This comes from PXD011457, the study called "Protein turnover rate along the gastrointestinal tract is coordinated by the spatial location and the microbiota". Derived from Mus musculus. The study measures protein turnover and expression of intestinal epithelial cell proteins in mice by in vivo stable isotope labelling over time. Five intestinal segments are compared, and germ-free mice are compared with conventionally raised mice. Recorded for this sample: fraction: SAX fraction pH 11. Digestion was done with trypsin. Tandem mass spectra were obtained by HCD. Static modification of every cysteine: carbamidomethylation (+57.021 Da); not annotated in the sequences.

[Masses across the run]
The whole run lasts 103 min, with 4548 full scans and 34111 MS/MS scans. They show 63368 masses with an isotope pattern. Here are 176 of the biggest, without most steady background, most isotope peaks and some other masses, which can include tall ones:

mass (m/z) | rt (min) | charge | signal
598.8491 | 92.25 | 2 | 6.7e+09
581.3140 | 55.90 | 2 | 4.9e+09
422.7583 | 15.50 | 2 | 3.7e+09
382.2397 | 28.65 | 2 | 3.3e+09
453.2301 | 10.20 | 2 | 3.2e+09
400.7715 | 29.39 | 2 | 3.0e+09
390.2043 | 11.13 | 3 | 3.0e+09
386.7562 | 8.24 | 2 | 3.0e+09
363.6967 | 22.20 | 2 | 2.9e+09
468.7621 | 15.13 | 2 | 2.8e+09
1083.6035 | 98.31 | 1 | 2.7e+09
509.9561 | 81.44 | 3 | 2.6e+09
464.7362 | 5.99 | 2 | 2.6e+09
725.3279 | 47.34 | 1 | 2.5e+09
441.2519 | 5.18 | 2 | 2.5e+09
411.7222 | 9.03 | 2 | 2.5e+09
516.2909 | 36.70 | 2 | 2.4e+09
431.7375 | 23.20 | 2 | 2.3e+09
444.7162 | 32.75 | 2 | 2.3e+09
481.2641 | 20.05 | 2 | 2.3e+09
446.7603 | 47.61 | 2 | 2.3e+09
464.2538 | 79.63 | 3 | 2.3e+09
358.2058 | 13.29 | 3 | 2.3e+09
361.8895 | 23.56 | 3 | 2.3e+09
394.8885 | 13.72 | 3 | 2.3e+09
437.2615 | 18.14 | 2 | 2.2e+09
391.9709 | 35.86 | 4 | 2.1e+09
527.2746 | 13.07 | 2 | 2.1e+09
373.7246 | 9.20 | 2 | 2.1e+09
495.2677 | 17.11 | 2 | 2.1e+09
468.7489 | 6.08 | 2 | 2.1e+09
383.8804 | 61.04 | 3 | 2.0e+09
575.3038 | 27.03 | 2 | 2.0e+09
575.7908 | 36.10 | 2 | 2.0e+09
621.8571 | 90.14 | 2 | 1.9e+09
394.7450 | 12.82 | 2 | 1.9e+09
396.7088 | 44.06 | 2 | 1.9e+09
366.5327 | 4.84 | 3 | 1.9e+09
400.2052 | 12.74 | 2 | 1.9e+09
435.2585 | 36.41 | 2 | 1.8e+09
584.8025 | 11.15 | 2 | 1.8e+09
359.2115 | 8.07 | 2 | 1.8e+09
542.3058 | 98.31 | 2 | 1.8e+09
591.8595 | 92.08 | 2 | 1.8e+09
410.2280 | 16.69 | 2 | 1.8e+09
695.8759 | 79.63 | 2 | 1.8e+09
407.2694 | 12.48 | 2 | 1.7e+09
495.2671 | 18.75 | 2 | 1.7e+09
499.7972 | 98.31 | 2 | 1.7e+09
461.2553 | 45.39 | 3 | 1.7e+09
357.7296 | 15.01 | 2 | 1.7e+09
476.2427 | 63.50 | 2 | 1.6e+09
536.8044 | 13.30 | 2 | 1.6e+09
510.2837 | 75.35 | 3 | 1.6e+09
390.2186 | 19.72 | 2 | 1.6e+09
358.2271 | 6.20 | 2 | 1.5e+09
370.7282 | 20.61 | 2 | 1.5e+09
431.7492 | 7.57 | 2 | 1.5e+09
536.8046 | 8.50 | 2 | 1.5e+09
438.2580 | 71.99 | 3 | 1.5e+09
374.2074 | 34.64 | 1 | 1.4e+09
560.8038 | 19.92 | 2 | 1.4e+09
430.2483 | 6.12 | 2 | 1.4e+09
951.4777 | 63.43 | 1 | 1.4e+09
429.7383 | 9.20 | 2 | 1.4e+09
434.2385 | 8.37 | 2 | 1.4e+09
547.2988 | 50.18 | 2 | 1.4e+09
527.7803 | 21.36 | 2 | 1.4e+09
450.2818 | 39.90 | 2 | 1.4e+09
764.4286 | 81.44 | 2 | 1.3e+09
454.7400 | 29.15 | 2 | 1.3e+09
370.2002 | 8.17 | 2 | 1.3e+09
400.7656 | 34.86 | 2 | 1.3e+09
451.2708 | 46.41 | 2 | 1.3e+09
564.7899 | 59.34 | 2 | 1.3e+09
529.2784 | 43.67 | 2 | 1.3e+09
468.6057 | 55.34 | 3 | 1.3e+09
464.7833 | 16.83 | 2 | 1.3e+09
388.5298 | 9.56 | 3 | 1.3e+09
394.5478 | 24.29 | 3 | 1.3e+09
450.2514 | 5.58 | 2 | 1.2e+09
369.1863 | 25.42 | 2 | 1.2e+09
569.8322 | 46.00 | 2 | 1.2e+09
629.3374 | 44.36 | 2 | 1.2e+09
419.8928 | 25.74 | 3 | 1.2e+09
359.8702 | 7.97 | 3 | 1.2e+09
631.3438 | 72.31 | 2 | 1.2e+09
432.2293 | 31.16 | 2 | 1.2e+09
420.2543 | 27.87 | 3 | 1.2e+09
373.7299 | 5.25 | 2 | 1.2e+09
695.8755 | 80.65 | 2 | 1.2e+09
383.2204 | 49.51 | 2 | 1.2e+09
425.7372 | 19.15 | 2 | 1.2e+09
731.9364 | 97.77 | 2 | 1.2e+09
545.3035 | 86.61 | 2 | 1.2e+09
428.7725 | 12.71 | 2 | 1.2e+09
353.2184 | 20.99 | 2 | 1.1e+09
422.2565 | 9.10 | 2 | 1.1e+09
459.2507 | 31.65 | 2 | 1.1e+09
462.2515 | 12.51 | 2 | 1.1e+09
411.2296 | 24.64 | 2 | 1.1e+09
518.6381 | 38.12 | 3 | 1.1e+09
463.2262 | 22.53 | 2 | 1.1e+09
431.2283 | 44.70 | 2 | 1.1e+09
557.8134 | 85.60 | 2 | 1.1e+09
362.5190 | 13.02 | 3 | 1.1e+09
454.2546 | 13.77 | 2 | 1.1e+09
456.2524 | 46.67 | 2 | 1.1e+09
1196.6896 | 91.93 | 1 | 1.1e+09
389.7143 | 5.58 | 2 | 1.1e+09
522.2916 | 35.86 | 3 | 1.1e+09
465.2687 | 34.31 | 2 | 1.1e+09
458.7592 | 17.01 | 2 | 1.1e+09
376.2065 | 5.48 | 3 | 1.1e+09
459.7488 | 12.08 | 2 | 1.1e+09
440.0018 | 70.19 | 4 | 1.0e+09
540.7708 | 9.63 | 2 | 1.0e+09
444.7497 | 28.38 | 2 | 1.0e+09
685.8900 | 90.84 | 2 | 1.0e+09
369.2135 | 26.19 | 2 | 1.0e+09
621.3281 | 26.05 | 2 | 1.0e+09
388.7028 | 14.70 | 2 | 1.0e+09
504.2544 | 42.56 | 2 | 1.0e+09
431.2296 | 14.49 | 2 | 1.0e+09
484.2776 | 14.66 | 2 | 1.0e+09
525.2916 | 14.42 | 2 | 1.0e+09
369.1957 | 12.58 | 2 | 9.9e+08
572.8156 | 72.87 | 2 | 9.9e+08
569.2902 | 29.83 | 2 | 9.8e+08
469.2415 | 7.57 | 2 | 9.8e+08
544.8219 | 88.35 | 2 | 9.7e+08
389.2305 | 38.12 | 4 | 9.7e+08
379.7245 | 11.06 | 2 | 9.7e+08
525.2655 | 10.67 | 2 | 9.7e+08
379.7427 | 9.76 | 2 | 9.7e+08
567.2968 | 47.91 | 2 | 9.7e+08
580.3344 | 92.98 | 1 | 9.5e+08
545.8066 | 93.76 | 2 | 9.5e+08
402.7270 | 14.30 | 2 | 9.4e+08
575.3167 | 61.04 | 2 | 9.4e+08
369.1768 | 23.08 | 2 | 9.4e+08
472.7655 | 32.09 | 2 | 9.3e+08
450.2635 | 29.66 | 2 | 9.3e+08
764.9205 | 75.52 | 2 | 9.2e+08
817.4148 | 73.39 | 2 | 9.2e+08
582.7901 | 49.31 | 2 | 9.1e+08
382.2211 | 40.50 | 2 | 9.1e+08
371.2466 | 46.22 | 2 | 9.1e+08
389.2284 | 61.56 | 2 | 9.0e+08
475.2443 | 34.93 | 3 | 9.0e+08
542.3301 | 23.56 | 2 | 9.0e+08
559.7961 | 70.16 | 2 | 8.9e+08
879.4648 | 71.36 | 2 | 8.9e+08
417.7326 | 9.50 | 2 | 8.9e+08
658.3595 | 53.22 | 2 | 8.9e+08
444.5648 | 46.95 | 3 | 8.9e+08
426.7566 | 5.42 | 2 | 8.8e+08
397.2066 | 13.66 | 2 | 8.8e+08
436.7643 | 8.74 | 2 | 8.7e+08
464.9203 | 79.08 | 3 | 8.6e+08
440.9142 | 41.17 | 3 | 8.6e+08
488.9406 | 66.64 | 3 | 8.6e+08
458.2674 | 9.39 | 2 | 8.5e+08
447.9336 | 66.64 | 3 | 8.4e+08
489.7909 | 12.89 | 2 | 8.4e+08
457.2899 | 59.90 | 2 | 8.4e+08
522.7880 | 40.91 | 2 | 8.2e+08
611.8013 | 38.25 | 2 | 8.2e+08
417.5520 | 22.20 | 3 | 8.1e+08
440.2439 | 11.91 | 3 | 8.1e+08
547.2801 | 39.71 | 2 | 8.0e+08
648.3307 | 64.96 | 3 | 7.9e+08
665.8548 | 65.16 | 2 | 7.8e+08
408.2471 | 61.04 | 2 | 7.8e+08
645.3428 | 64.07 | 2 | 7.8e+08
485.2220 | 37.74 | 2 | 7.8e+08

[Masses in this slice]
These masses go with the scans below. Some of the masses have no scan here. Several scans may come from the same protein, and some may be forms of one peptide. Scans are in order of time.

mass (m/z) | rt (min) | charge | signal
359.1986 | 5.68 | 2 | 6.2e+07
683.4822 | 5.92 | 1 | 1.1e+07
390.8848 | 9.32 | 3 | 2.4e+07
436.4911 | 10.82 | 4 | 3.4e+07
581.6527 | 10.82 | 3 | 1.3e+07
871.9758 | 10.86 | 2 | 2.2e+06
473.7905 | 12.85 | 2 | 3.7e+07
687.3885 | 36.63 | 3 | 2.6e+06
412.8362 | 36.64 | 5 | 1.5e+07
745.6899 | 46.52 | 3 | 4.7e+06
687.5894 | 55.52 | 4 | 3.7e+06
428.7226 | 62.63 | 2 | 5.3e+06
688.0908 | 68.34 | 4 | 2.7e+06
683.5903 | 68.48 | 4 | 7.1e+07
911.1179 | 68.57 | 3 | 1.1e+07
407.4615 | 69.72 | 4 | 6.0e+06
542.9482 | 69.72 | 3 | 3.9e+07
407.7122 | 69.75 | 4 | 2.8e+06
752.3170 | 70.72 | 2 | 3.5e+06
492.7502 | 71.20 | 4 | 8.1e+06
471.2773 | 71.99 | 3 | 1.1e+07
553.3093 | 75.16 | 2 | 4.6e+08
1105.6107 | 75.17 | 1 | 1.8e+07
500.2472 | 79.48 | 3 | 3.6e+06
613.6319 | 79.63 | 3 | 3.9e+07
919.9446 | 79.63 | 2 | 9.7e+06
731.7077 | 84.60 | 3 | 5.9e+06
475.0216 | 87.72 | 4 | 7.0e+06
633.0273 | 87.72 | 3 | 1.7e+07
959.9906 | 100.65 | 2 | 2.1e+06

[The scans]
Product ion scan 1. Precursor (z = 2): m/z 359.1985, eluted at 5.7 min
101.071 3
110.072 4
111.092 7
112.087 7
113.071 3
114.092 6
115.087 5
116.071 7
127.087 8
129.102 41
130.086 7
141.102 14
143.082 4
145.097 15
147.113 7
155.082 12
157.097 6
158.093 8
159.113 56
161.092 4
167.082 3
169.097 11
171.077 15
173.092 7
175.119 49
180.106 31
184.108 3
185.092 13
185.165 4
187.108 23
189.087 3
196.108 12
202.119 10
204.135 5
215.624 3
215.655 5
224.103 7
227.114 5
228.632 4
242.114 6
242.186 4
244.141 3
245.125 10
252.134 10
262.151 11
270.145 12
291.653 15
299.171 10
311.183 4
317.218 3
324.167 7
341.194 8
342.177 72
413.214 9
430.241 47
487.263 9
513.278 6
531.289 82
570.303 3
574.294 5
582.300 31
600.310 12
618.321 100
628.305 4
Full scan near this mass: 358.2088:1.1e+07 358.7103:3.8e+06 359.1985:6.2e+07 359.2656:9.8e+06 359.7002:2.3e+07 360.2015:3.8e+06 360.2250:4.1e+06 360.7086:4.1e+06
Top hit: VSTAPSR
Reliability: very high, 99%
Protein: Mucin-13 (Muc13, P19467)
Peak labels:
112.087,imm. R-17
145.097,internal TA-28
155.082,internal TA-18
157.097,internal PS-28
158.093,y1-17
159.113,a2
161.092,internal ST-28
167.082,internal PS-18
169.097,b2-18
171.077,internal ST-18
173.092,internal TA
175.119,y1
185.092,internal PS
187.108,b2
189.087,internal ST
215.624,y4^2
244.141,y2-18
245.125,y2-17
262.151,y2
270.145,b3-18
341.194,y3-18
342.177,y3-17
413.214,y4-17
430.241,y4
513.278,y5-18
531.289,y5
600.310,y6-18
618.321,y6

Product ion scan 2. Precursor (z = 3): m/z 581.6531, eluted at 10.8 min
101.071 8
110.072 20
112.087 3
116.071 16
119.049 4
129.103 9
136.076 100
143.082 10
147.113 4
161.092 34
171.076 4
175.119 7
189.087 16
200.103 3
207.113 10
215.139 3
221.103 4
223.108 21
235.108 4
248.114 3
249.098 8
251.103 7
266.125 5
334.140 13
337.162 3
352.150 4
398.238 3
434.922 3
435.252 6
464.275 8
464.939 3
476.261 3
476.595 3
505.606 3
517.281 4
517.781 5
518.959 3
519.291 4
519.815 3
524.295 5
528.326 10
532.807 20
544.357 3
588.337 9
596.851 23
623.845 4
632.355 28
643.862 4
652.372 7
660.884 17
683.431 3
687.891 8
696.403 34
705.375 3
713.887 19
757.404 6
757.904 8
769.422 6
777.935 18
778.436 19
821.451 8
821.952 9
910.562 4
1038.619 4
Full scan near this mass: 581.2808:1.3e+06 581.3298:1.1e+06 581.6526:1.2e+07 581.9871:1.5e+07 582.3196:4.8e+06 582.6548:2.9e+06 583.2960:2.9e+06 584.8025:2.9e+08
Top hit: TSYAQHQQVRQIRK
Reliability: very high, 99%
Protein: Small ribosomal subunit protein eS1 (Rps3a, P97351)
Peak labels:
101.071,imm. Q
110.072,imm. H
112.087,imm. R-17
129.103,y1-18
136.076,imm. Y
147.113,y1
161.092,a2
171.076,b2-18
189.087,b2
200.103,internal AQ
207.113,internal YA-28
223.108,internal SY-28
235.108,internal YA
251.103,internal SY
266.125,internal QH
334.140,b3-18
337.162,internal AQH
352.150,b3
518.959,y12^3
519.291,y12^3 M+1
519.815,y8-17^2
528.326,y8^2
544.357,y4
588.337,y9-17^2
596.851,y9^2
652.372,y10-17^2
660.884,y10^2
683.431,y5-17
687.891,y11-17^2
696.403,y11^2
769.422,y12-17^2
777.935,y12^2
778.436,y12^2 M+1
821.451,y13^2
821.952,y13^2 M+1
910.562,y7-17
1038.619,y8-17

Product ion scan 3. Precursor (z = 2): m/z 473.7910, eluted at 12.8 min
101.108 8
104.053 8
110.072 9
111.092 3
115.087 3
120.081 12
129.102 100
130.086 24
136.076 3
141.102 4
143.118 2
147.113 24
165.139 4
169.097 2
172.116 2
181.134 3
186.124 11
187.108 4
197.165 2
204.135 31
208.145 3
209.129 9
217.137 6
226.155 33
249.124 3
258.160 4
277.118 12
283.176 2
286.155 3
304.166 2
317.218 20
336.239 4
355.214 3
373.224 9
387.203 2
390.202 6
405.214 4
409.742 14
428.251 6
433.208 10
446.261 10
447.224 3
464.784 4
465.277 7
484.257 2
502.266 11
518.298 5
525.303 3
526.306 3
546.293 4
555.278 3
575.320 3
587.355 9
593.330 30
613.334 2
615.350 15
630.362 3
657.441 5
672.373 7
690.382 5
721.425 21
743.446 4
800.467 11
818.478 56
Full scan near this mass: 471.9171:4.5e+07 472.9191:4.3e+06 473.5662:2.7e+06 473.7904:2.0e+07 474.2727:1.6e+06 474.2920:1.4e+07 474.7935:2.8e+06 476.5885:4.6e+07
Top hit: KPKFELGK
Reliability: very high, 99%
Protein: Small ribosomal subunit protein eS1 (Rps3a, P97351)
Peak labels:
101.108,a1
120.081,imm. F
129.102,y1-18
130.086,y1-17
147.113,y1
186.124,y2-18
187.108,y2-17
204.135,y2
208.145,b2-18
209.129,b2-17
226.155,b2
249.124,internal FE-28
277.118,internal FE
317.218,y3
336.239,b3-18
373.224,internal PKF
387.203,internal KFE-18
390.202,internal FEL
405.214,internal KFE
409.742,y7^2
428.251,y4-18
446.261,y4
447.224,internal FELG
464.784,p-18^2
465.277,p-17^2
502.266,internal PKFE
518.298,internal KFEL
575.320,y5-18
593.330,y5
613.334,b5-17
615.350,internal PKFEL
630.362,b5
672.373,internal PKFELG
721.425,y6
743.446,b6
800.467,b7
818.478,y7

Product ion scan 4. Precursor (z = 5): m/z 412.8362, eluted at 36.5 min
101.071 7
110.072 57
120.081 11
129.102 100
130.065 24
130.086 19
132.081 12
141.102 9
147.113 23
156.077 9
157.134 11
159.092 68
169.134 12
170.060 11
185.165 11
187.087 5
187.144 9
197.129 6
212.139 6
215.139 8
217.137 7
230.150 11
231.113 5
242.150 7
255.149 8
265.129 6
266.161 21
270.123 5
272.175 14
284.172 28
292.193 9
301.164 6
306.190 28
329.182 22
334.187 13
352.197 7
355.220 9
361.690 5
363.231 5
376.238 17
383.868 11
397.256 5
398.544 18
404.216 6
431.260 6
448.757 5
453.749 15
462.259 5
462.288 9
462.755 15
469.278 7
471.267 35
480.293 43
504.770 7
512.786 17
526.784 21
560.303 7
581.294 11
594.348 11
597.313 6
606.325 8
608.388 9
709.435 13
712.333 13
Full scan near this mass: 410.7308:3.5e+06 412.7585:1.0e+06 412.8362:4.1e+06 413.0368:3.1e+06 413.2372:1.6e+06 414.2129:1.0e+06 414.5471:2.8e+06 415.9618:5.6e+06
Top hit: AIRRNPDTQWITKPVHK
Reliability: very high, 99%
Protein: Large ribosomal subunit protein eL15 (Rpl15, Q9CZM2)
Peak labels:
101.071,imm. Q
110.072,imm. H
129.102,y1-18
130.086,y1-17
147.113,y1
157.134,a2
159.092,imm. W
266.161,y2-18
284.172,y2
306.190,b5^2
334.187,internal PVH
355.220,y6^2
453.749,b8-18^2
462.755,b8^2
480.293,y4
526.784,b9^2
594.348,b5-17
608.388,y5
709.435,y6

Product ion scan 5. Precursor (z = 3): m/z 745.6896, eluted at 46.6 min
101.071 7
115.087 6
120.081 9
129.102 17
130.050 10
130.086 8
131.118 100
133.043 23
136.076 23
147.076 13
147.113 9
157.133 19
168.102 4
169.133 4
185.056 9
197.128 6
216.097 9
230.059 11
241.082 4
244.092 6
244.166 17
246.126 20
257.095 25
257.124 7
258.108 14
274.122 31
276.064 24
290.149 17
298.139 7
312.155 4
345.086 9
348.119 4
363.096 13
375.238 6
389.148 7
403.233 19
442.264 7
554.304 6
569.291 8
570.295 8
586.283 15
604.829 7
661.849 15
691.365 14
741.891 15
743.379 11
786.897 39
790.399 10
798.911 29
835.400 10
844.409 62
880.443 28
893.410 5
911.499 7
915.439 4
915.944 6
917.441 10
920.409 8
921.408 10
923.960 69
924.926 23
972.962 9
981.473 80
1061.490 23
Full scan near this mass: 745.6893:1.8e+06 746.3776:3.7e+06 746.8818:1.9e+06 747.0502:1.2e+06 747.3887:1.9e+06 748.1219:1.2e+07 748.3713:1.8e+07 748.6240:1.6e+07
Top hit: LCDSYNTAQAGGRRVPVDQQ
Reliability: high, 90%
Protein: RING finger and CHY zinc finger domain-containing protein 1 (Rchy1, Q9CR50)
Peak labels:
101.071,imm. Q
130.050,y1-17
133.043,imm. C(cam)
136.076,imm. Y
147.076,y1
246.126,a2
257.124,y2-18
258.108,y2-17
274.122,b2
312.155,internal PVD
345.086,internal CDS-18
363.096,internal CDS
389.148,b3
586.283,y5
691.365,y13^2
741.891,y14^2
790.399,y15-17^2
798.911,y15^2
880.443,y16^2
915.439,y17-17^2
915.944,y17-17^2 M+1
923.960,y17^2
972.962,y18-17^2
981.473,y18^2
1061.490,y19^2

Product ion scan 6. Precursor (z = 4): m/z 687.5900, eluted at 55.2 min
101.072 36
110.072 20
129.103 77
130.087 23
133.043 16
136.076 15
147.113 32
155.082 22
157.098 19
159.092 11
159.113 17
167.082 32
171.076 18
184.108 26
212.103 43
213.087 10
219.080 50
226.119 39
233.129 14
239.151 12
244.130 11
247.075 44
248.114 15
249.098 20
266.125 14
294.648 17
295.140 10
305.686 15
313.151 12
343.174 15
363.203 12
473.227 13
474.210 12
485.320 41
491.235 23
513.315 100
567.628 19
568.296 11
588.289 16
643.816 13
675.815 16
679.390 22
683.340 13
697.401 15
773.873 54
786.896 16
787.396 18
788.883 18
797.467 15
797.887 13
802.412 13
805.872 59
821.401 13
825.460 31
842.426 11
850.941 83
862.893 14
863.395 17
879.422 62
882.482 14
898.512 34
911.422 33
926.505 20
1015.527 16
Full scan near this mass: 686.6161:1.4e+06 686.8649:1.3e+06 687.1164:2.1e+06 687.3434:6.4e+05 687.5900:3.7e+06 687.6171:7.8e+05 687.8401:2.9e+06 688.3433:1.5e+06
Top hit: VRTGVPSQTPNPYANQRSM[Oxidation]PRPDY
Reliability: high, 90%
Protein: Mucin-13 (Muc13, P19467)
Peak labels:
101.072,imm. Q
136.076,imm. Y
239.151,b2-17
295.140,internal PSQ-18
305.686,b6^2
313.151,internal PSQ
485.320,a5
513.315,b5
643.816,y11-64^2
675.815,y11^2
679.390,b7-18
697.401,b7
773.873,y13-64^2
797.467,a8
805.872,y13^2
825.460,b8
862.893,y14^2
863.395,y14^2 M+1
879.422,y15-64^2
898.512,a9
911.422,y15^2
926.505,b9

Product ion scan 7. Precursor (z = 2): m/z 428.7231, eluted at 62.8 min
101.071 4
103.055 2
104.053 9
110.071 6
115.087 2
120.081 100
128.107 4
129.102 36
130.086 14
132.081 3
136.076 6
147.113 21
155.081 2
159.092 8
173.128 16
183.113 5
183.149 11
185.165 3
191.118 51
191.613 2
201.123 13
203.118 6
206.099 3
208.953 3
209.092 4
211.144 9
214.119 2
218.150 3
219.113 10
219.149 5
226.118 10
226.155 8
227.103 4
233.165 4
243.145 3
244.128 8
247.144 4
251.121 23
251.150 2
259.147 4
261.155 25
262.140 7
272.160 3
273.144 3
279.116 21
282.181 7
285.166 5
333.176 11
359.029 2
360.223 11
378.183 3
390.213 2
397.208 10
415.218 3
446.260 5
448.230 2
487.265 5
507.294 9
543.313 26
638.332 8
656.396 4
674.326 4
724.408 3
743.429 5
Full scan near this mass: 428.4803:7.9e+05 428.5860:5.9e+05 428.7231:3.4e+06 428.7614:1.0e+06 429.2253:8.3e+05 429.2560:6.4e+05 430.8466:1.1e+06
Top hit: AFMFVNK
Reliability: very high, 99%
Protein: Spartin (Spart, Q8R1X6)
Peak labels:
104.053,imm. M
120.081,imm. F
129.102,y1-18
130.086,y1-17
147.113,y1
191.118,a2
214.119,internal VN
219.113,b2
219.149,internal FV-28
243.145,y2-18
244.128,y2-17
247.144,internal FV
251.121,internal FM-28
261.155,y2
279.116,internal FM
360.223,y3
378.183,internal MFV
507.294,y4
638.332,y5

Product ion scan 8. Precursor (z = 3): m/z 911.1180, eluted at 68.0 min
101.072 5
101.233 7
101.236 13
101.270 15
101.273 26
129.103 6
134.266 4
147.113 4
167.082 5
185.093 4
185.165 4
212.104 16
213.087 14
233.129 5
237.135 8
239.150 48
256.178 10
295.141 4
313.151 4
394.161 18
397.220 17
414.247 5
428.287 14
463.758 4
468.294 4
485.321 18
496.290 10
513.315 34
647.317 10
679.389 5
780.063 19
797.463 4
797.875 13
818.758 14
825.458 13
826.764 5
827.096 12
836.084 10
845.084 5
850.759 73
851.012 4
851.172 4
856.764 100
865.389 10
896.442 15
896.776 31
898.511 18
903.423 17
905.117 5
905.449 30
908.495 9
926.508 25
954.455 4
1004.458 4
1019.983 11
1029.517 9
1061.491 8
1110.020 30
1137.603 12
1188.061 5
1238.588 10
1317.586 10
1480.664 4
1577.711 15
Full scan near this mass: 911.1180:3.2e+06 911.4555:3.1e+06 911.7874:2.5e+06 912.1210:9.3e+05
Against scan 6, this peptide measures about 16.00 Da lighter. The peaks in common include scan 6's b5, b8 and b9. Moved by the same mass, divided by the ion's charge: that scan's y13^2 to 797.875, y15^2 to 903.423.
Top hit: VRTGVPSQTPNPYANQRSMPRPDY
Reliability: high, 90%
Protein: Mucin-13 (Muc13, P19467)
Peak labels:
101.072,imm. Q
167.082,internal PS-18
185.093,internal PS
212.104,internal PN
213.087,internal PD
239.150,b2-17
256.178,b2
295.141,internal PSQ-18
313.151,internal PSQ
394.161,y3
397.220,b4-17
414.247,b4
463.758,b9^2
485.321,a5
496.290,b5-17
513.315,b5
647.317,y5
679.389,b7-18
797.463,a8
797.875,y13^2
825.458,b8
865.389,y7
898.511,a9
903.423,y15^2
905.117,p-18^3
905.449,p-17^3
908.495,b9-18
926.508,b9
1004.458,y8-17
1061.491,y18^2
1110.020,y19^2
1137.603,b11
1188.061,y21^2
1238.588,y22^2
1480.664,y12-17
1577.711,y13-17

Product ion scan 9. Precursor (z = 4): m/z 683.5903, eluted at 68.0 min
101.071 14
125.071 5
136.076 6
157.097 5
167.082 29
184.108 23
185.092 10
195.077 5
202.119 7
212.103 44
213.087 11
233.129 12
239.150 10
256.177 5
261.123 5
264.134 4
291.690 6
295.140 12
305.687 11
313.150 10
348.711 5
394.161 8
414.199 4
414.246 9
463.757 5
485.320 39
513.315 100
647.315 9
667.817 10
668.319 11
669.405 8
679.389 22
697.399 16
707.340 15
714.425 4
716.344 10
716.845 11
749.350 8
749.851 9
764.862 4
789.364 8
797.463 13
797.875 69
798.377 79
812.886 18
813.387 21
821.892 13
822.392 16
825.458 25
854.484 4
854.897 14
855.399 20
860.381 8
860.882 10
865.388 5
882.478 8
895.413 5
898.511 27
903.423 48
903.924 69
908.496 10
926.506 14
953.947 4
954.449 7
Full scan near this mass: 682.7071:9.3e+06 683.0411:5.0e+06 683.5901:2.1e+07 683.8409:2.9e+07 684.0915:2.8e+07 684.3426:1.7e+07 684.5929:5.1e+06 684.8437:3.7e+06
The same neutral mass as scan 8, at another charge and at about the same time. Recurring here: scan 8's b8, b9, b9^2, y3, y5, y7, y13^2 and y15^2.
Top hit: VRTGVPSQTPNPYANQRSMPRPDY
Reliability: very high, 99%
Protein: Mucin-13 (Muc13, P19467)
Peak labels:
101.071,imm. Q
136.076,imm. Y
239.150,b2-17
256.177,b2
295.140,internal PSQ-18
305.687,b6^2
313.150,internal PSQ
394.161,y3
414.199,internal PSQT
414.246,b4
463.757,b9^2
485.320,a5
513.315,b5
647.315,y5
667.817,y11^2
668.319,y11^2 M+1
669.405,a7
679.389,b7-18
697.399,b7
749.350,y12^2
749.851,y12^2 M+1
789.364,y13-17^2
797.463,a8
797.875,y13^2
798.377,y13^2 M+1
825.458,b8
854.897,y14^2
855.399,y14^2 M+1
865.388,y7
898.511,a9
903.423,y15^2
903.924,y15^2 M+1
908.496,b9-18
926.506,b9
953.947,y16^2
954.449,y16^2 M+1

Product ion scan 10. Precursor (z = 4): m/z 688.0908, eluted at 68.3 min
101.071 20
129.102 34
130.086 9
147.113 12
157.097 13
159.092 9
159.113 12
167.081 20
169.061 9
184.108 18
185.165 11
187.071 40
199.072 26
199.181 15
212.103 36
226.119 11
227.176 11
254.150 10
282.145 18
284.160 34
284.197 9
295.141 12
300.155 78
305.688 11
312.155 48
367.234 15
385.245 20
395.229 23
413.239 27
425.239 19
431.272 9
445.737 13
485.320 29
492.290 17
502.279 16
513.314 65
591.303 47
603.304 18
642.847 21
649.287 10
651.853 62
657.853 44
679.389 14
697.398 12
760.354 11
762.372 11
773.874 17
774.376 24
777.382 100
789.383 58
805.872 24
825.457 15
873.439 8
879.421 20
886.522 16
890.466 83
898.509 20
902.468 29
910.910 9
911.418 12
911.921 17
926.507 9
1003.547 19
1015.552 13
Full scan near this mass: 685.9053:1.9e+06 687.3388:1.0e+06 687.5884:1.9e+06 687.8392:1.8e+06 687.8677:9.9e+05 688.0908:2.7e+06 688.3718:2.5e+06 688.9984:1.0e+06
Top hit: VRTGVPSQTPNPYANQRSM[Oxidation]PRPDY selected as M+2
Reliability: high, 85%
Protein: Mucin-13 (Muc13, P19467)
Peak labels:
101.071,imm. Q
305.688,b6^2
485.320,a5
513.314,b5
679.389,b7-18
697.398,b7
773.874,y13-64^2
774.376,y13-64^2 M+1
805.872,y13^2
825.457,b8
879.421,y15-64^2
898.509,a9
911.418,y15^2
911.921,y15^2 M+1
926.507,b9

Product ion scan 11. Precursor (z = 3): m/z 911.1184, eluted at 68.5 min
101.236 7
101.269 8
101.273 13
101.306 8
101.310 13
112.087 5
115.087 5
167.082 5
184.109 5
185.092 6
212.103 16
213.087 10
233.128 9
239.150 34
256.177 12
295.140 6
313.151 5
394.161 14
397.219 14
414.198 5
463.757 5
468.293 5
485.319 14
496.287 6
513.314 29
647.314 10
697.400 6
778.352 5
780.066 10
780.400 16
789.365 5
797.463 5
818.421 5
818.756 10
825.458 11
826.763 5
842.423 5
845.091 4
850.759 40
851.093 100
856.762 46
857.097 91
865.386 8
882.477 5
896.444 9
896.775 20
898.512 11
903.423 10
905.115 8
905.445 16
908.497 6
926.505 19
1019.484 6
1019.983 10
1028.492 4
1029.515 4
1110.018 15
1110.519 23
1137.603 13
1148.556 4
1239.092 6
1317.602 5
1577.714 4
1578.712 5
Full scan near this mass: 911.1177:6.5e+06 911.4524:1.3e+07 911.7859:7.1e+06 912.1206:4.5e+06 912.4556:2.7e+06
The same precursor as scan 8. The peaks in common include scan 8's b9, b9^2, b11, y3, y5, y7, y15^2 and y19^2.
Top hit: VRTGVPSQTPNPYANQRSMPRPDY
Reliability: high, 90%
Protein: Mucin-13 (Muc13, P19467)
Peak labels:
112.087,imm. R-17
239.150,b2-17
256.177,b2
295.140,internal PSQ-18
313.151,internal PSQ
394.161,y3
397.219,b4-17
414.198,internal PSQT
463.757,b9^2
485.319,a5
496.287,b5-17
513.314,b5
647.314,y5
697.400,b7
778.352,y6
789.365,y13-17^2
797.463,a8
825.458,b8
865.386,y7
898.512,a9
903.423,y15^2
905.115,p-18^3
905.445,p-17^3
908.497,b9-18
926.505,b9
1110.018,y19^2
1110.519,y19^2 M+1
1137.603,b11
1317.602,y11-17
1577.714,y13-17
1578.712,y13-17 M+1

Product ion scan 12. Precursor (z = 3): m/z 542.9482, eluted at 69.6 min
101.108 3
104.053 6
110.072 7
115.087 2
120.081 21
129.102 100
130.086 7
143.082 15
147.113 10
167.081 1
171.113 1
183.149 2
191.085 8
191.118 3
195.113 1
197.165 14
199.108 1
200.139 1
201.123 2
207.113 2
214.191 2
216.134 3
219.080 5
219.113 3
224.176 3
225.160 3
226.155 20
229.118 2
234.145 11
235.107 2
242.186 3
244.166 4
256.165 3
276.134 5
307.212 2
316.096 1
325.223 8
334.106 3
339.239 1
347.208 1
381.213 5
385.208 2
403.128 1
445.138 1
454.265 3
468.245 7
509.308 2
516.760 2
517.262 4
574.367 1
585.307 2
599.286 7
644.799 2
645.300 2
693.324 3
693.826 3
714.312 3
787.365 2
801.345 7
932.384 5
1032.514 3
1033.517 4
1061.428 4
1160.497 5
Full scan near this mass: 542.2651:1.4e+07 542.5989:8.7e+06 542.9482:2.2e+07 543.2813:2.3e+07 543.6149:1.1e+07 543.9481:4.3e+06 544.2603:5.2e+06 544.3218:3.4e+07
Top hit: KIPKVEMSDMSFSK
Reliability: very high, 99%
Protein: Beta-2-microglobulin (B2m, P01887)
Peak labels:
101.108,a1
104.053,imm. M
120.081,imm. F
129.102,y1-18
130.086,y1-17
147.113,y1
214.191,a2
216.134,y2-18
224.176,b2-18
225.160,b2-17
234.145,y2
242.186,b2
316.096,internal MSD-18
325.223,internal PKV
334.106,internal MSD
339.239,b3
381.213,y3
454.265,internal PKVE
468.245,y4
585.307,internal PKVEM
599.286,y5
644.799,y11^2
645.300,y11^2 M+1
693.324,y12^2
693.826,y12^2 M+1
714.312,y6
801.345,y7
932.384,y8
1061.428,y9
1160.497,y10

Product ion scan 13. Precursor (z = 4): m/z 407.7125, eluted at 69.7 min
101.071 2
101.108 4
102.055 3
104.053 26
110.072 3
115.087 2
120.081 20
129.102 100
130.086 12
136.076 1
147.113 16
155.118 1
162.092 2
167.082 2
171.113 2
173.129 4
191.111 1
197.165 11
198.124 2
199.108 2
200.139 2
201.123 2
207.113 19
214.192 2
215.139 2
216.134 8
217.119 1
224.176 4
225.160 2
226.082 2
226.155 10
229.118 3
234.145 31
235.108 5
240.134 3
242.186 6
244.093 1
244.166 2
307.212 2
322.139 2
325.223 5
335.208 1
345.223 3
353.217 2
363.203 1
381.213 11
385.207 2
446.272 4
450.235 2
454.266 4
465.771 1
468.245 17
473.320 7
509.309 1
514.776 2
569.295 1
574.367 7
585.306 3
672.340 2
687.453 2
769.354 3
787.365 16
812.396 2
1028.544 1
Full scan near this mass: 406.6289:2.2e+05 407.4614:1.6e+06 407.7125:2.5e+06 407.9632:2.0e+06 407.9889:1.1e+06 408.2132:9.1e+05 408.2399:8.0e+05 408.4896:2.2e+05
Top hit: KIPKVEMSDMSFSK selected as M+1
Reliability: high, 90%
Protein: Beta-2-microglobulin (B2m, P01887)
Peak labels:
101.108,a1
102.055,imm. E
104.053,imm. M
120.081,imm. F
129.102,y1-18
130.086,y1-17
147.113,y1
191.111,y3^2
214.192,a2
216.134,y2-18
217.119,y2-17
224.176,b2-18
225.160,b2-17
234.145,y2
242.186,b2
322.139,internal SFS
325.223,internal PKV
363.203,y3-18
381.213,y3
450.235,y4-18
454.266,internal PKVE
468.245,y4
514.776,b9^2
585.306,internal PKVEM
672.340,internal PKVEMS
1028.544,b9

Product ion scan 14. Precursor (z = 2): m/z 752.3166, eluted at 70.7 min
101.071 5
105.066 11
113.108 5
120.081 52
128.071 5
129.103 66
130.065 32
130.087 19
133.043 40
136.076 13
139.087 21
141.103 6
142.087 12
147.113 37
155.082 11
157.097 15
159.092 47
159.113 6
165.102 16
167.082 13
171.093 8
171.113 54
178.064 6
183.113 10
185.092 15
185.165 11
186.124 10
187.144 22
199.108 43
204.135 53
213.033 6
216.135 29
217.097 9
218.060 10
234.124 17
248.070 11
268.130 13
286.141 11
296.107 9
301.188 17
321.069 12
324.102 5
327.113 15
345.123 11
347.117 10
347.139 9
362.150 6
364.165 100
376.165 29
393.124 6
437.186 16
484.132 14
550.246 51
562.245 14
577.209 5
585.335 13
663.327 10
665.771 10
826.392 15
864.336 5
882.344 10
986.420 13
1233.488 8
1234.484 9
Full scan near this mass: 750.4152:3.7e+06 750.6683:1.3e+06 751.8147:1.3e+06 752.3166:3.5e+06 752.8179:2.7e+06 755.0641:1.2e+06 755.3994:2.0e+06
Top hit: EARAFM[Oxidation]CEQCGK selected as M+1
Reliability: moderate, 65%
Protein: Zinc finger protein 142 (Znf142, G5E869), if the peptide is right
Peak labels:
101.071,imm. Q
120.081,imm. F
129.103,y1-18
130.087,y1-17
133.043,imm. C(cam)
147.113,y1
186.124,y2-18
204.135,y2
347.139,y3-17
364.165,y3
864.336,b7-18
882.344,b7

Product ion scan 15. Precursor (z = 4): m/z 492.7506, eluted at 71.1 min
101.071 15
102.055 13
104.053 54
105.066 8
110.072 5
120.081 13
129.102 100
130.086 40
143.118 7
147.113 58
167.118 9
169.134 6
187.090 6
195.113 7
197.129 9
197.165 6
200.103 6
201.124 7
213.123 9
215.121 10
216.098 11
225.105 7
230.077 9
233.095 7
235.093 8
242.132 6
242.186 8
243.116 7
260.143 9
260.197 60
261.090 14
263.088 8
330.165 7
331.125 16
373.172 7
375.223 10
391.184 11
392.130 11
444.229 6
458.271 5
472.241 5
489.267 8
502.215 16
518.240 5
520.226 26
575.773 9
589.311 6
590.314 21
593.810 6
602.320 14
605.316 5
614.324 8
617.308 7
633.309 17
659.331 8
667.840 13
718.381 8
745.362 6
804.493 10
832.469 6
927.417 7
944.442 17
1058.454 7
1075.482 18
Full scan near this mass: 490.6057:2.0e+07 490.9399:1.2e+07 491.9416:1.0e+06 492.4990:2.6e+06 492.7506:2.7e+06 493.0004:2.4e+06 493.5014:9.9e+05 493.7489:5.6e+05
Top hit: KMMEIMTREVQTNDLK selected as M+1
Reliability: very high, 99%
Protein: Small ribosomal subunit protein eS1 (Rps3a, P97351)
Peak labels:
101.071,imm. Q
102.055,imm. E
104.053,imm. M
129.102,y1-18
130.086,y1-17
147.113,y1
187.090,b3-18^2
216.098,internal TN
230.077,internal ND
233.095,internal MT
235.093,internal MM-28
242.132,b2-18
242.186,y2-18
243.116,b2-17
260.143,b2
260.197,y2
261.090,internal ME
263.088,internal MM
331.125,internal TND
373.172,b3-18
375.223,y3
391.184,b3
392.130,internal MME
472.241,y4-17
489.267,y4
502.215,b4-18
518.240,internal MTRE
520.226,b4
575.773,b9^2
590.314,y5
593.810,y10-17^2
602.320,y10^2
605.316,a5
633.309,b5
659.331,y11-17^2
667.840,y11^2

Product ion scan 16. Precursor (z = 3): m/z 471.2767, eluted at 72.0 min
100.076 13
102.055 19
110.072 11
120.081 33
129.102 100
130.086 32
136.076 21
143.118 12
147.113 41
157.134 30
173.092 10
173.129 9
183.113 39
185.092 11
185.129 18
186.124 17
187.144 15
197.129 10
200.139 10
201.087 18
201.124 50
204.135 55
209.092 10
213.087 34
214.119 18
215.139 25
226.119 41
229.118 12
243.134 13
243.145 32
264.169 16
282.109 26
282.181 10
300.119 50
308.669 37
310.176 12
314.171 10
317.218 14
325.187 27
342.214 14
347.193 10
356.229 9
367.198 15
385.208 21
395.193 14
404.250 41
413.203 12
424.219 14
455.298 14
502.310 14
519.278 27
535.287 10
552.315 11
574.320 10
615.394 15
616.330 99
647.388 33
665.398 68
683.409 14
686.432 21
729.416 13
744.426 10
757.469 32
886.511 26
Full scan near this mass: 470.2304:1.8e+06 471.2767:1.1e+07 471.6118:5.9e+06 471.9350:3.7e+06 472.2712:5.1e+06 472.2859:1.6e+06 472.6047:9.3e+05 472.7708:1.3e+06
Top hit: EVVNKLIPDSIGK
Reliability: very high, 99%
Protein: Small ribosomal subunit protein eS1 (Rps3a, P97351)
Peak labels:
102.055,a1
129.102,y1-18
130.086,y1-17
147.113,y1
186.124,y2-18
201.124,a2
204.135,y2
229.118,b2
282.109,internal PDS-18
300.119,internal PDS
308.669,y6^2
310.176,b3-18
317.218,y3
342.214,internal VNK
356.229,internal NKL
404.250,y4
413.203,internal IPDS
424.219,b4-18
455.298,internal VNKL
519.278,y5
552.315,b5-18
616.330,y6
665.398,b6-18
683.409,b6
729.416,y7

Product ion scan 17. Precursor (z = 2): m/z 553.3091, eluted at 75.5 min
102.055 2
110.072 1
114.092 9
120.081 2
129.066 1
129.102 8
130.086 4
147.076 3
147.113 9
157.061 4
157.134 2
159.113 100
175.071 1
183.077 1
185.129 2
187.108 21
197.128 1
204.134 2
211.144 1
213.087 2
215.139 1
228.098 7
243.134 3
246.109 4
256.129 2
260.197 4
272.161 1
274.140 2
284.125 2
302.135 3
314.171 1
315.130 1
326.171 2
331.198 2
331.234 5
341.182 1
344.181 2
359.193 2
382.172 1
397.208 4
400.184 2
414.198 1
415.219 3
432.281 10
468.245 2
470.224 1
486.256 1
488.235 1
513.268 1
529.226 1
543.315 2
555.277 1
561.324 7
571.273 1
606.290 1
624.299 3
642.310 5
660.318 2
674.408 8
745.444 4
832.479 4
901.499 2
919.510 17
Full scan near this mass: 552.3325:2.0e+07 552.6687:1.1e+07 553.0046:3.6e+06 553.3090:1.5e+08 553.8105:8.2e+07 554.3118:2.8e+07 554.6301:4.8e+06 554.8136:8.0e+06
Top hit: SVSSAIETAIK
Reliability: very high, 99%
Protein: Mucin-13 (Muc13, P19467)
Peak labels:
102.055,imm. E
129.102,y1-18
130.086,y1-17
147.076,internal SS-28
147.113,y1
157.061,internal SS-18
157.134,internal AI-28
159.113,a2
175.071,internal SS
185.129,internal AI
187.108,b2
215.139,internal IE-28
228.098,internal SSA-18
243.134,internal IE
246.109,internal SSA
256.129,b3-18
260.197,y2
272.161,y5-18^2
274.140,b3
284.125,internal ETA-18
302.135,internal ETA
314.171,internal AIE
326.171,internal IET-18
331.234,y3
344.181,internal IET
359.193,internal SSAI
414.198,b5-18
415.219,internal AIET
432.281,y4
543.315,y5-18
561.324,y5
674.408,y6
745.444,y7
832.479,y8
901.499,y9-18
919.510,y9

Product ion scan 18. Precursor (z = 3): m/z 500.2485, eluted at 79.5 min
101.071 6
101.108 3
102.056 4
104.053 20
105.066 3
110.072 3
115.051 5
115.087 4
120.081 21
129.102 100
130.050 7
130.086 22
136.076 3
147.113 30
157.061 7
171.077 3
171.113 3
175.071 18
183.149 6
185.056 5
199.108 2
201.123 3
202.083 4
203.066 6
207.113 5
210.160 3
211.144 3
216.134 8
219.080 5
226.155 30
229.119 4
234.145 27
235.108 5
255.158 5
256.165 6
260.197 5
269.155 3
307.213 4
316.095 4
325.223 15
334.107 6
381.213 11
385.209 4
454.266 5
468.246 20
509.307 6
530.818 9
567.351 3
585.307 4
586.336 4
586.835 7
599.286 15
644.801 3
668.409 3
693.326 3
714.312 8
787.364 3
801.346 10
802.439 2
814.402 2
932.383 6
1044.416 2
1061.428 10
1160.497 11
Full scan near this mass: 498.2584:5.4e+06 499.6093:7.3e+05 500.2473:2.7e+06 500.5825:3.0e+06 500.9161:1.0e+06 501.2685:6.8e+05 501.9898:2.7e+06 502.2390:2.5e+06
Against scan 12, this peptide measures about 128.10 Da lighter. The peaks in common include scan 12's y5, y6, y7, y8, y9, y10, y11^2 and y12^2. Shifted by that mass: scan 12's b3 to 211.144 (b2 here).
Top hit: IPKVEMSDMSFSK
Reliability: very high, 99%
Protein: Beta-2-microglobulin (B2m, P01887)
Peak labels:
101.108,imm. K
102.056,imm. E
104.053,imm. M
120.081,imm. F
129.102,y1-18
130.086,y1-17
147.113,y1
175.071,internal SD-28
183.149,a2
185.056,internal SD-18
201.123,internal VE-28
203.066,internal SD
207.113,internal SF-28
211.144,b2
216.134,y2-18
219.080,internal MS
226.155,internal PK
229.119,internal VE
234.145,y2
235.108,internal SF
316.095,internal MSD-18
325.223,internal PKV
334.107,internal MSD
381.213,y3
454.266,internal PKVE
468.246,y4
567.351,b5
585.307,internal PKVEM
599.286,y5
644.801,y11^2
693.326,y12^2
714.312,y6
801.346,y7
932.383,y8
1061.428,y9
1160.497,y10

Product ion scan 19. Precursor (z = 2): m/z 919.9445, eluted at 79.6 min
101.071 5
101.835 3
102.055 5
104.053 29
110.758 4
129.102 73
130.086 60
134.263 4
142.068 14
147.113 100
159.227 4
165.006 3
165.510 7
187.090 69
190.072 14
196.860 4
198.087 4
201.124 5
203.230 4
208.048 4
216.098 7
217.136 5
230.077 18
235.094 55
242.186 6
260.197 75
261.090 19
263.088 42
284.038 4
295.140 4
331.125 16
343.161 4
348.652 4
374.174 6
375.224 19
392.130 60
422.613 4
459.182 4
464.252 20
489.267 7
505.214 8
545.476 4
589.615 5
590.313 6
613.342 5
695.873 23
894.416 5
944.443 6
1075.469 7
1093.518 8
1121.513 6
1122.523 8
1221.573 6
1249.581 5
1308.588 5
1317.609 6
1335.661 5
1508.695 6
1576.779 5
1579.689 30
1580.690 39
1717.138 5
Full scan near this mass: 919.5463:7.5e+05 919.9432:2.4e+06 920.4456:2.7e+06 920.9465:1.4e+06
Top hit: MMEIMTREVQTNDLK
Reliability: very high, 99%
Protein: Small ribosomal subunit protein eS1 (Rps3a, P97351)
Peak labels:
101.071,imm. Q
102.055,imm. E
104.053,imm. M
129.102,y1-18
130.086,y1-17
147.113,y1
198.087,internal TN-18
216.098,internal TN
230.077,internal ND
235.094,a2
242.186,y2-18
260.197,y2
261.090,internal ME
263.088,b2
331.125,internal TND
343.161,internal NDL
374.174,internal MEI
375.224,y3
392.130,b3
459.182,internal QTND
489.267,y4
505.214,b4
590.313,y5
1093.518,a9
1121.513,b9
1122.523,b9 M+1
1221.573,a10
1249.581,b10
1579.689,b13
1580.690,b13 M+1

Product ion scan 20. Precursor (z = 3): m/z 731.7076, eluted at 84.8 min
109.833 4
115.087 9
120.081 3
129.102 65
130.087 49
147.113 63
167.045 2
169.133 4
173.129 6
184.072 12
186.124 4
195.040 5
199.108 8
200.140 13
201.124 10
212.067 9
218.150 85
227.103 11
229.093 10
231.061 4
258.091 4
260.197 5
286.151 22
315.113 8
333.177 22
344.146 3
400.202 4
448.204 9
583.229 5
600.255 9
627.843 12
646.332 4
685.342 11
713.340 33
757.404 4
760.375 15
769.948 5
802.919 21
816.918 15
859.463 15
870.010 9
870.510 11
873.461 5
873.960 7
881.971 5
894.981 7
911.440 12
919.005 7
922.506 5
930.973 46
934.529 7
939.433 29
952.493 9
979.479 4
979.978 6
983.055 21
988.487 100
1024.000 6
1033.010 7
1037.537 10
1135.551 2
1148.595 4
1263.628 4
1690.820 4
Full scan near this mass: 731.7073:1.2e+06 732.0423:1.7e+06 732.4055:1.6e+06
Top hit: [Acetyl]-SRPCGLPEPVRNNLIDDAK
Reliability: very high, 99%
Protein: Peroxisomal coenzyme A diphosphatase NUDT7 (Nudt7, Q99P30)
Peak labels:
129.102,y1-18
130.087,y1-17
147.113,y1
199.108,internal PE-28
200.140,y2-18
201.124,y2-17
218.150,y2
227.103,internal PE
229.093,internal NN
231.061,internal DD
258.091,internal PC
286.151,b2
315.113,internal PCG
333.177,y3
344.146,internal IDD
448.204,y4
583.229,b5-17
600.255,b5
627.843,y11^2
646.332,b11^2
685.342,a6
713.340,b6
760.375,b13^2
816.918,b14^2
873.461,b15^2
873.960,b15^2 M+1
911.440,a8
930.973,b16^2
939.433,b8
979.479,b17-18^2
979.978,b17-17^2
988.487,b17^2
1024.000,b18^2
1135.551,b10

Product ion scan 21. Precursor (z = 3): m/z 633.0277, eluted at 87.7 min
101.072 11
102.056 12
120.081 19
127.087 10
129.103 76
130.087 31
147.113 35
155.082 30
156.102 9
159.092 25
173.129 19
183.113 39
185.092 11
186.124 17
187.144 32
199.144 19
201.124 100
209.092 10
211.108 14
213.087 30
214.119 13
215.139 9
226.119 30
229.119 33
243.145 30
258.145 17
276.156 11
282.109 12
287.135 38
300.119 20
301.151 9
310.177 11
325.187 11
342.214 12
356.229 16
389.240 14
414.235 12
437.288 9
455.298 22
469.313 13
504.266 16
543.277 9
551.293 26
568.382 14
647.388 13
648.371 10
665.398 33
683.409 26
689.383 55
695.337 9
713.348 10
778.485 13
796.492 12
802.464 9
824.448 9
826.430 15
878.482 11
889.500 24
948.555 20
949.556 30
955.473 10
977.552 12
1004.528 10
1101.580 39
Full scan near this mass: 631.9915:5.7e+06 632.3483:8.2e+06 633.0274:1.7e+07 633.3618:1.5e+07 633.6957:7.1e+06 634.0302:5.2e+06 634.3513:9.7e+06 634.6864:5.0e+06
Compared with scan 16, the neutral mass is about 485.25 Da heavier. Recurring here: that scan's b2, b6 and y1. Moved by the same mass: that scan's y2 to 689.383 (y6 here), y3 to 802.464 (y7 here), y4 to 889.500 (y8 here), y5 to 1004.528 (y9 here), y6 to 1101.580 (y10 here).
Top hit: EVVNKLIPDSIGKDIEK
Reliability: very high, 99%
Protein: Small ribosomal subunit protein eS1 (Rps3a, P97351)
Peak labels:
102.056,a1
129.103,y1-18
130.087,y1-17
147.113,y1
185.092,internal PD-28
186.124,internal GK
199.144,internal VV
201.124,a2
211.108,b2-18
213.087,internal PD
214.119,internal VN
229.119,b2
243.145,internal NK
258.145,y2-18
276.156,y2
282.109,internal PDS-18
300.119,internal PDS
301.151,internal GKD
310.177,b3-18
342.214,internal VNK
356.229,internal NKL
389.240,y3
414.235,internal IGKD
455.298,internal VNKL
469.313,internal NKLI
504.266,y4
551.293,y10^2
665.398,b6-18
683.409,b6
689.383,y6
778.485,b7-18
796.492,b7
802.464,y7
889.500,y8
1004.528,y9
1101.580,y10

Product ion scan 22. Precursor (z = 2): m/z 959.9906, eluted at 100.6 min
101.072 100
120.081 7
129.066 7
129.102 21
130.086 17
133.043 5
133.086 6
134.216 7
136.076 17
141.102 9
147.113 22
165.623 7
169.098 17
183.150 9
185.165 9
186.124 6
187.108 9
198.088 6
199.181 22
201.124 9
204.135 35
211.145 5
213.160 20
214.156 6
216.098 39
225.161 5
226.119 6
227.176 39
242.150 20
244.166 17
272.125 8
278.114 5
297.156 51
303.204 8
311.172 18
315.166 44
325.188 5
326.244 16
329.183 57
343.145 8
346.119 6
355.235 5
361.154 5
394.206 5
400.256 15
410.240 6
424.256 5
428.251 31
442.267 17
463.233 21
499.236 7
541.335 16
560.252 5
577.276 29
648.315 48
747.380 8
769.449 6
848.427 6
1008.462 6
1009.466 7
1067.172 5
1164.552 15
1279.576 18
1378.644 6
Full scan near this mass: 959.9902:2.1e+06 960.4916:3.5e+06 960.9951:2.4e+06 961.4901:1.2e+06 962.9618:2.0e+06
Top hit: VSQLLVDGVCTVANCVGK
Reliability: very high, 99%
Protein: Spartin (Spart, Q8R1X6)
Peak labels:
101.072,imm. Q
129.102,y1-18
130.086,y1-17
133.043,imm. C(cam)
147.113,y1
169.098,b2-18
185.165,internal LV-28
186.124,y2-18
187.108,b2
198.088,internal SQ-18
199.181,internal LL-28
201.124,internal TV
204.135,y2
213.160,internal LV
214.156,internal QL-28
216.098,internal SQ
227.176,internal LL
242.150,internal QL
272.125,internal VDG
297.156,b3-18
303.204,y3
311.172,internal SQL-18
315.166,b3
326.244,internal LLV
329.183,internal SQL
343.145,internal VCT-18
346.119,internal ANC
355.235,internal QLL
361.154,internal VCT
400.256,a4
410.240,b4-18
428.251,b4
442.267,internal SQLL
463.233,y4
541.335,b5
560.252,y5-17
577.276,y5
648.315,y6
747.380,y7
848.427,y8
1008.462,y9
1009.466,y9 M+1
1164.552,y11
1279.576,y12
1378.644,y13

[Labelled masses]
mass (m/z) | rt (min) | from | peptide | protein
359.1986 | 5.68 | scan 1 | VSTAPSR | Muc13
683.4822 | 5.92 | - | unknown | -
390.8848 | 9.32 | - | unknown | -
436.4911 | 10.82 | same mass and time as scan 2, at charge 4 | TSYAQHQQVRQIRK | Rps3a
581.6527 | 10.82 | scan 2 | TSYAQHQQVRQIRK | Rps3a
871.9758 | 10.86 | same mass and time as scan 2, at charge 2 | TSYAQHQQVRQIRK | Rps3a
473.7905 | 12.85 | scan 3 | KPKFELGK | Rps3a
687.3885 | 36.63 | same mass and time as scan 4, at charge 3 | AIRRNPDTQWITKPVHK | Rpl15
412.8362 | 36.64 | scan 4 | AIRRNPDTQWITKPVHK | Rpl15
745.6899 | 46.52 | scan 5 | LCDSYNTAQAGGRRVPVDQQ | Rchy1
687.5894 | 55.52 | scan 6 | VRTGVPSQTPNPYANQRSM[Oxidation]PRPDY | Muc13
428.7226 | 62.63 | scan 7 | AFMFVNK | Spart
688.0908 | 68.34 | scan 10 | VRTGVPSQTPNPYANQRSM[Oxidation]PRPDY selected as M+2 | Muc13
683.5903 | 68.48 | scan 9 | VRTGVPSQTPNPYANQRSMPRPDY | Muc13
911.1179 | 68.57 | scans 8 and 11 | VRTGVPSQTPNPYANQRSMPRPDY | Muc13
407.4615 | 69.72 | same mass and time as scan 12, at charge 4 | KIPKVEMSDMSFSK | B2m
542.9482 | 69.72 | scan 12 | KIPKVEMSDMSFSK | B2m
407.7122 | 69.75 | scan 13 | KIPKVEMSDMSFSK selected as M+1 | B2m
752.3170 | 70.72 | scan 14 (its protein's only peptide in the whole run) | EARAFM[Oxidation]CEQCGK selected as M+1 (uncertain) | Znf142, if the peptide is right (rests on one peptide)
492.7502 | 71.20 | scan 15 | KMMEIMTREVQTNDLK selected as M+1 | Rps3a
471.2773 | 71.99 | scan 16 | EVVNKLIPDSIGK | Rps3a
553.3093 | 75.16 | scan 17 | SVSSAIETAIK | Muc13
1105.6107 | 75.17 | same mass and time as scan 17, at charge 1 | SVSSAIETAIK | Muc13
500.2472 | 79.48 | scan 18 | IPKVEMSDMSFSK | B2m
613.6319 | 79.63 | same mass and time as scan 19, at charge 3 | MMEIMTREVQTNDLK | Rps3a
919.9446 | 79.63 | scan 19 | MMEIMTREVQTNDLK | Rps3a
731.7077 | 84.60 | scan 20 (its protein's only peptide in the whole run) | [Acetyl]-SRPCGLPEPVRNNLIDDAK | Nudt7 (rests on one peptide)
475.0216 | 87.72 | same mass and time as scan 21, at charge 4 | EVVNKLIPDSIGKDIEK | Rps3a
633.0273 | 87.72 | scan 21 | EVVNKLIPDSIGKDIEK | Rps3a
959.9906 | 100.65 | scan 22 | VSQLLVDGVCTVANCVGK | Spart

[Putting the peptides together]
- Scans 1, 6, 8, 9, 10, 11 and 17: 3 peptides of Mucin-13 (Muc13, P19467). These scans cover residues 328-334, 365-375 and 550-573 of its 573 residues.
- Scans 2, 3, 15, 16, 19 and 21: 6 peptides of Small ribosomal subunit protein eS1 (Rps3a, P97351). These scans cover residues 153-199 and 220-227 of its 264 residues.
- Scans 7 and 22: 2 peptides of Spartin (Spart, Q8R1X6). These scans cover residues 23-29 and 494-511 of its 671 residues.
- Scans 12, 13 and 18: 2 peptides of Beta-2-microglobulin (B2m, P01887). These scans cover residues 65-78 of its 119 residues.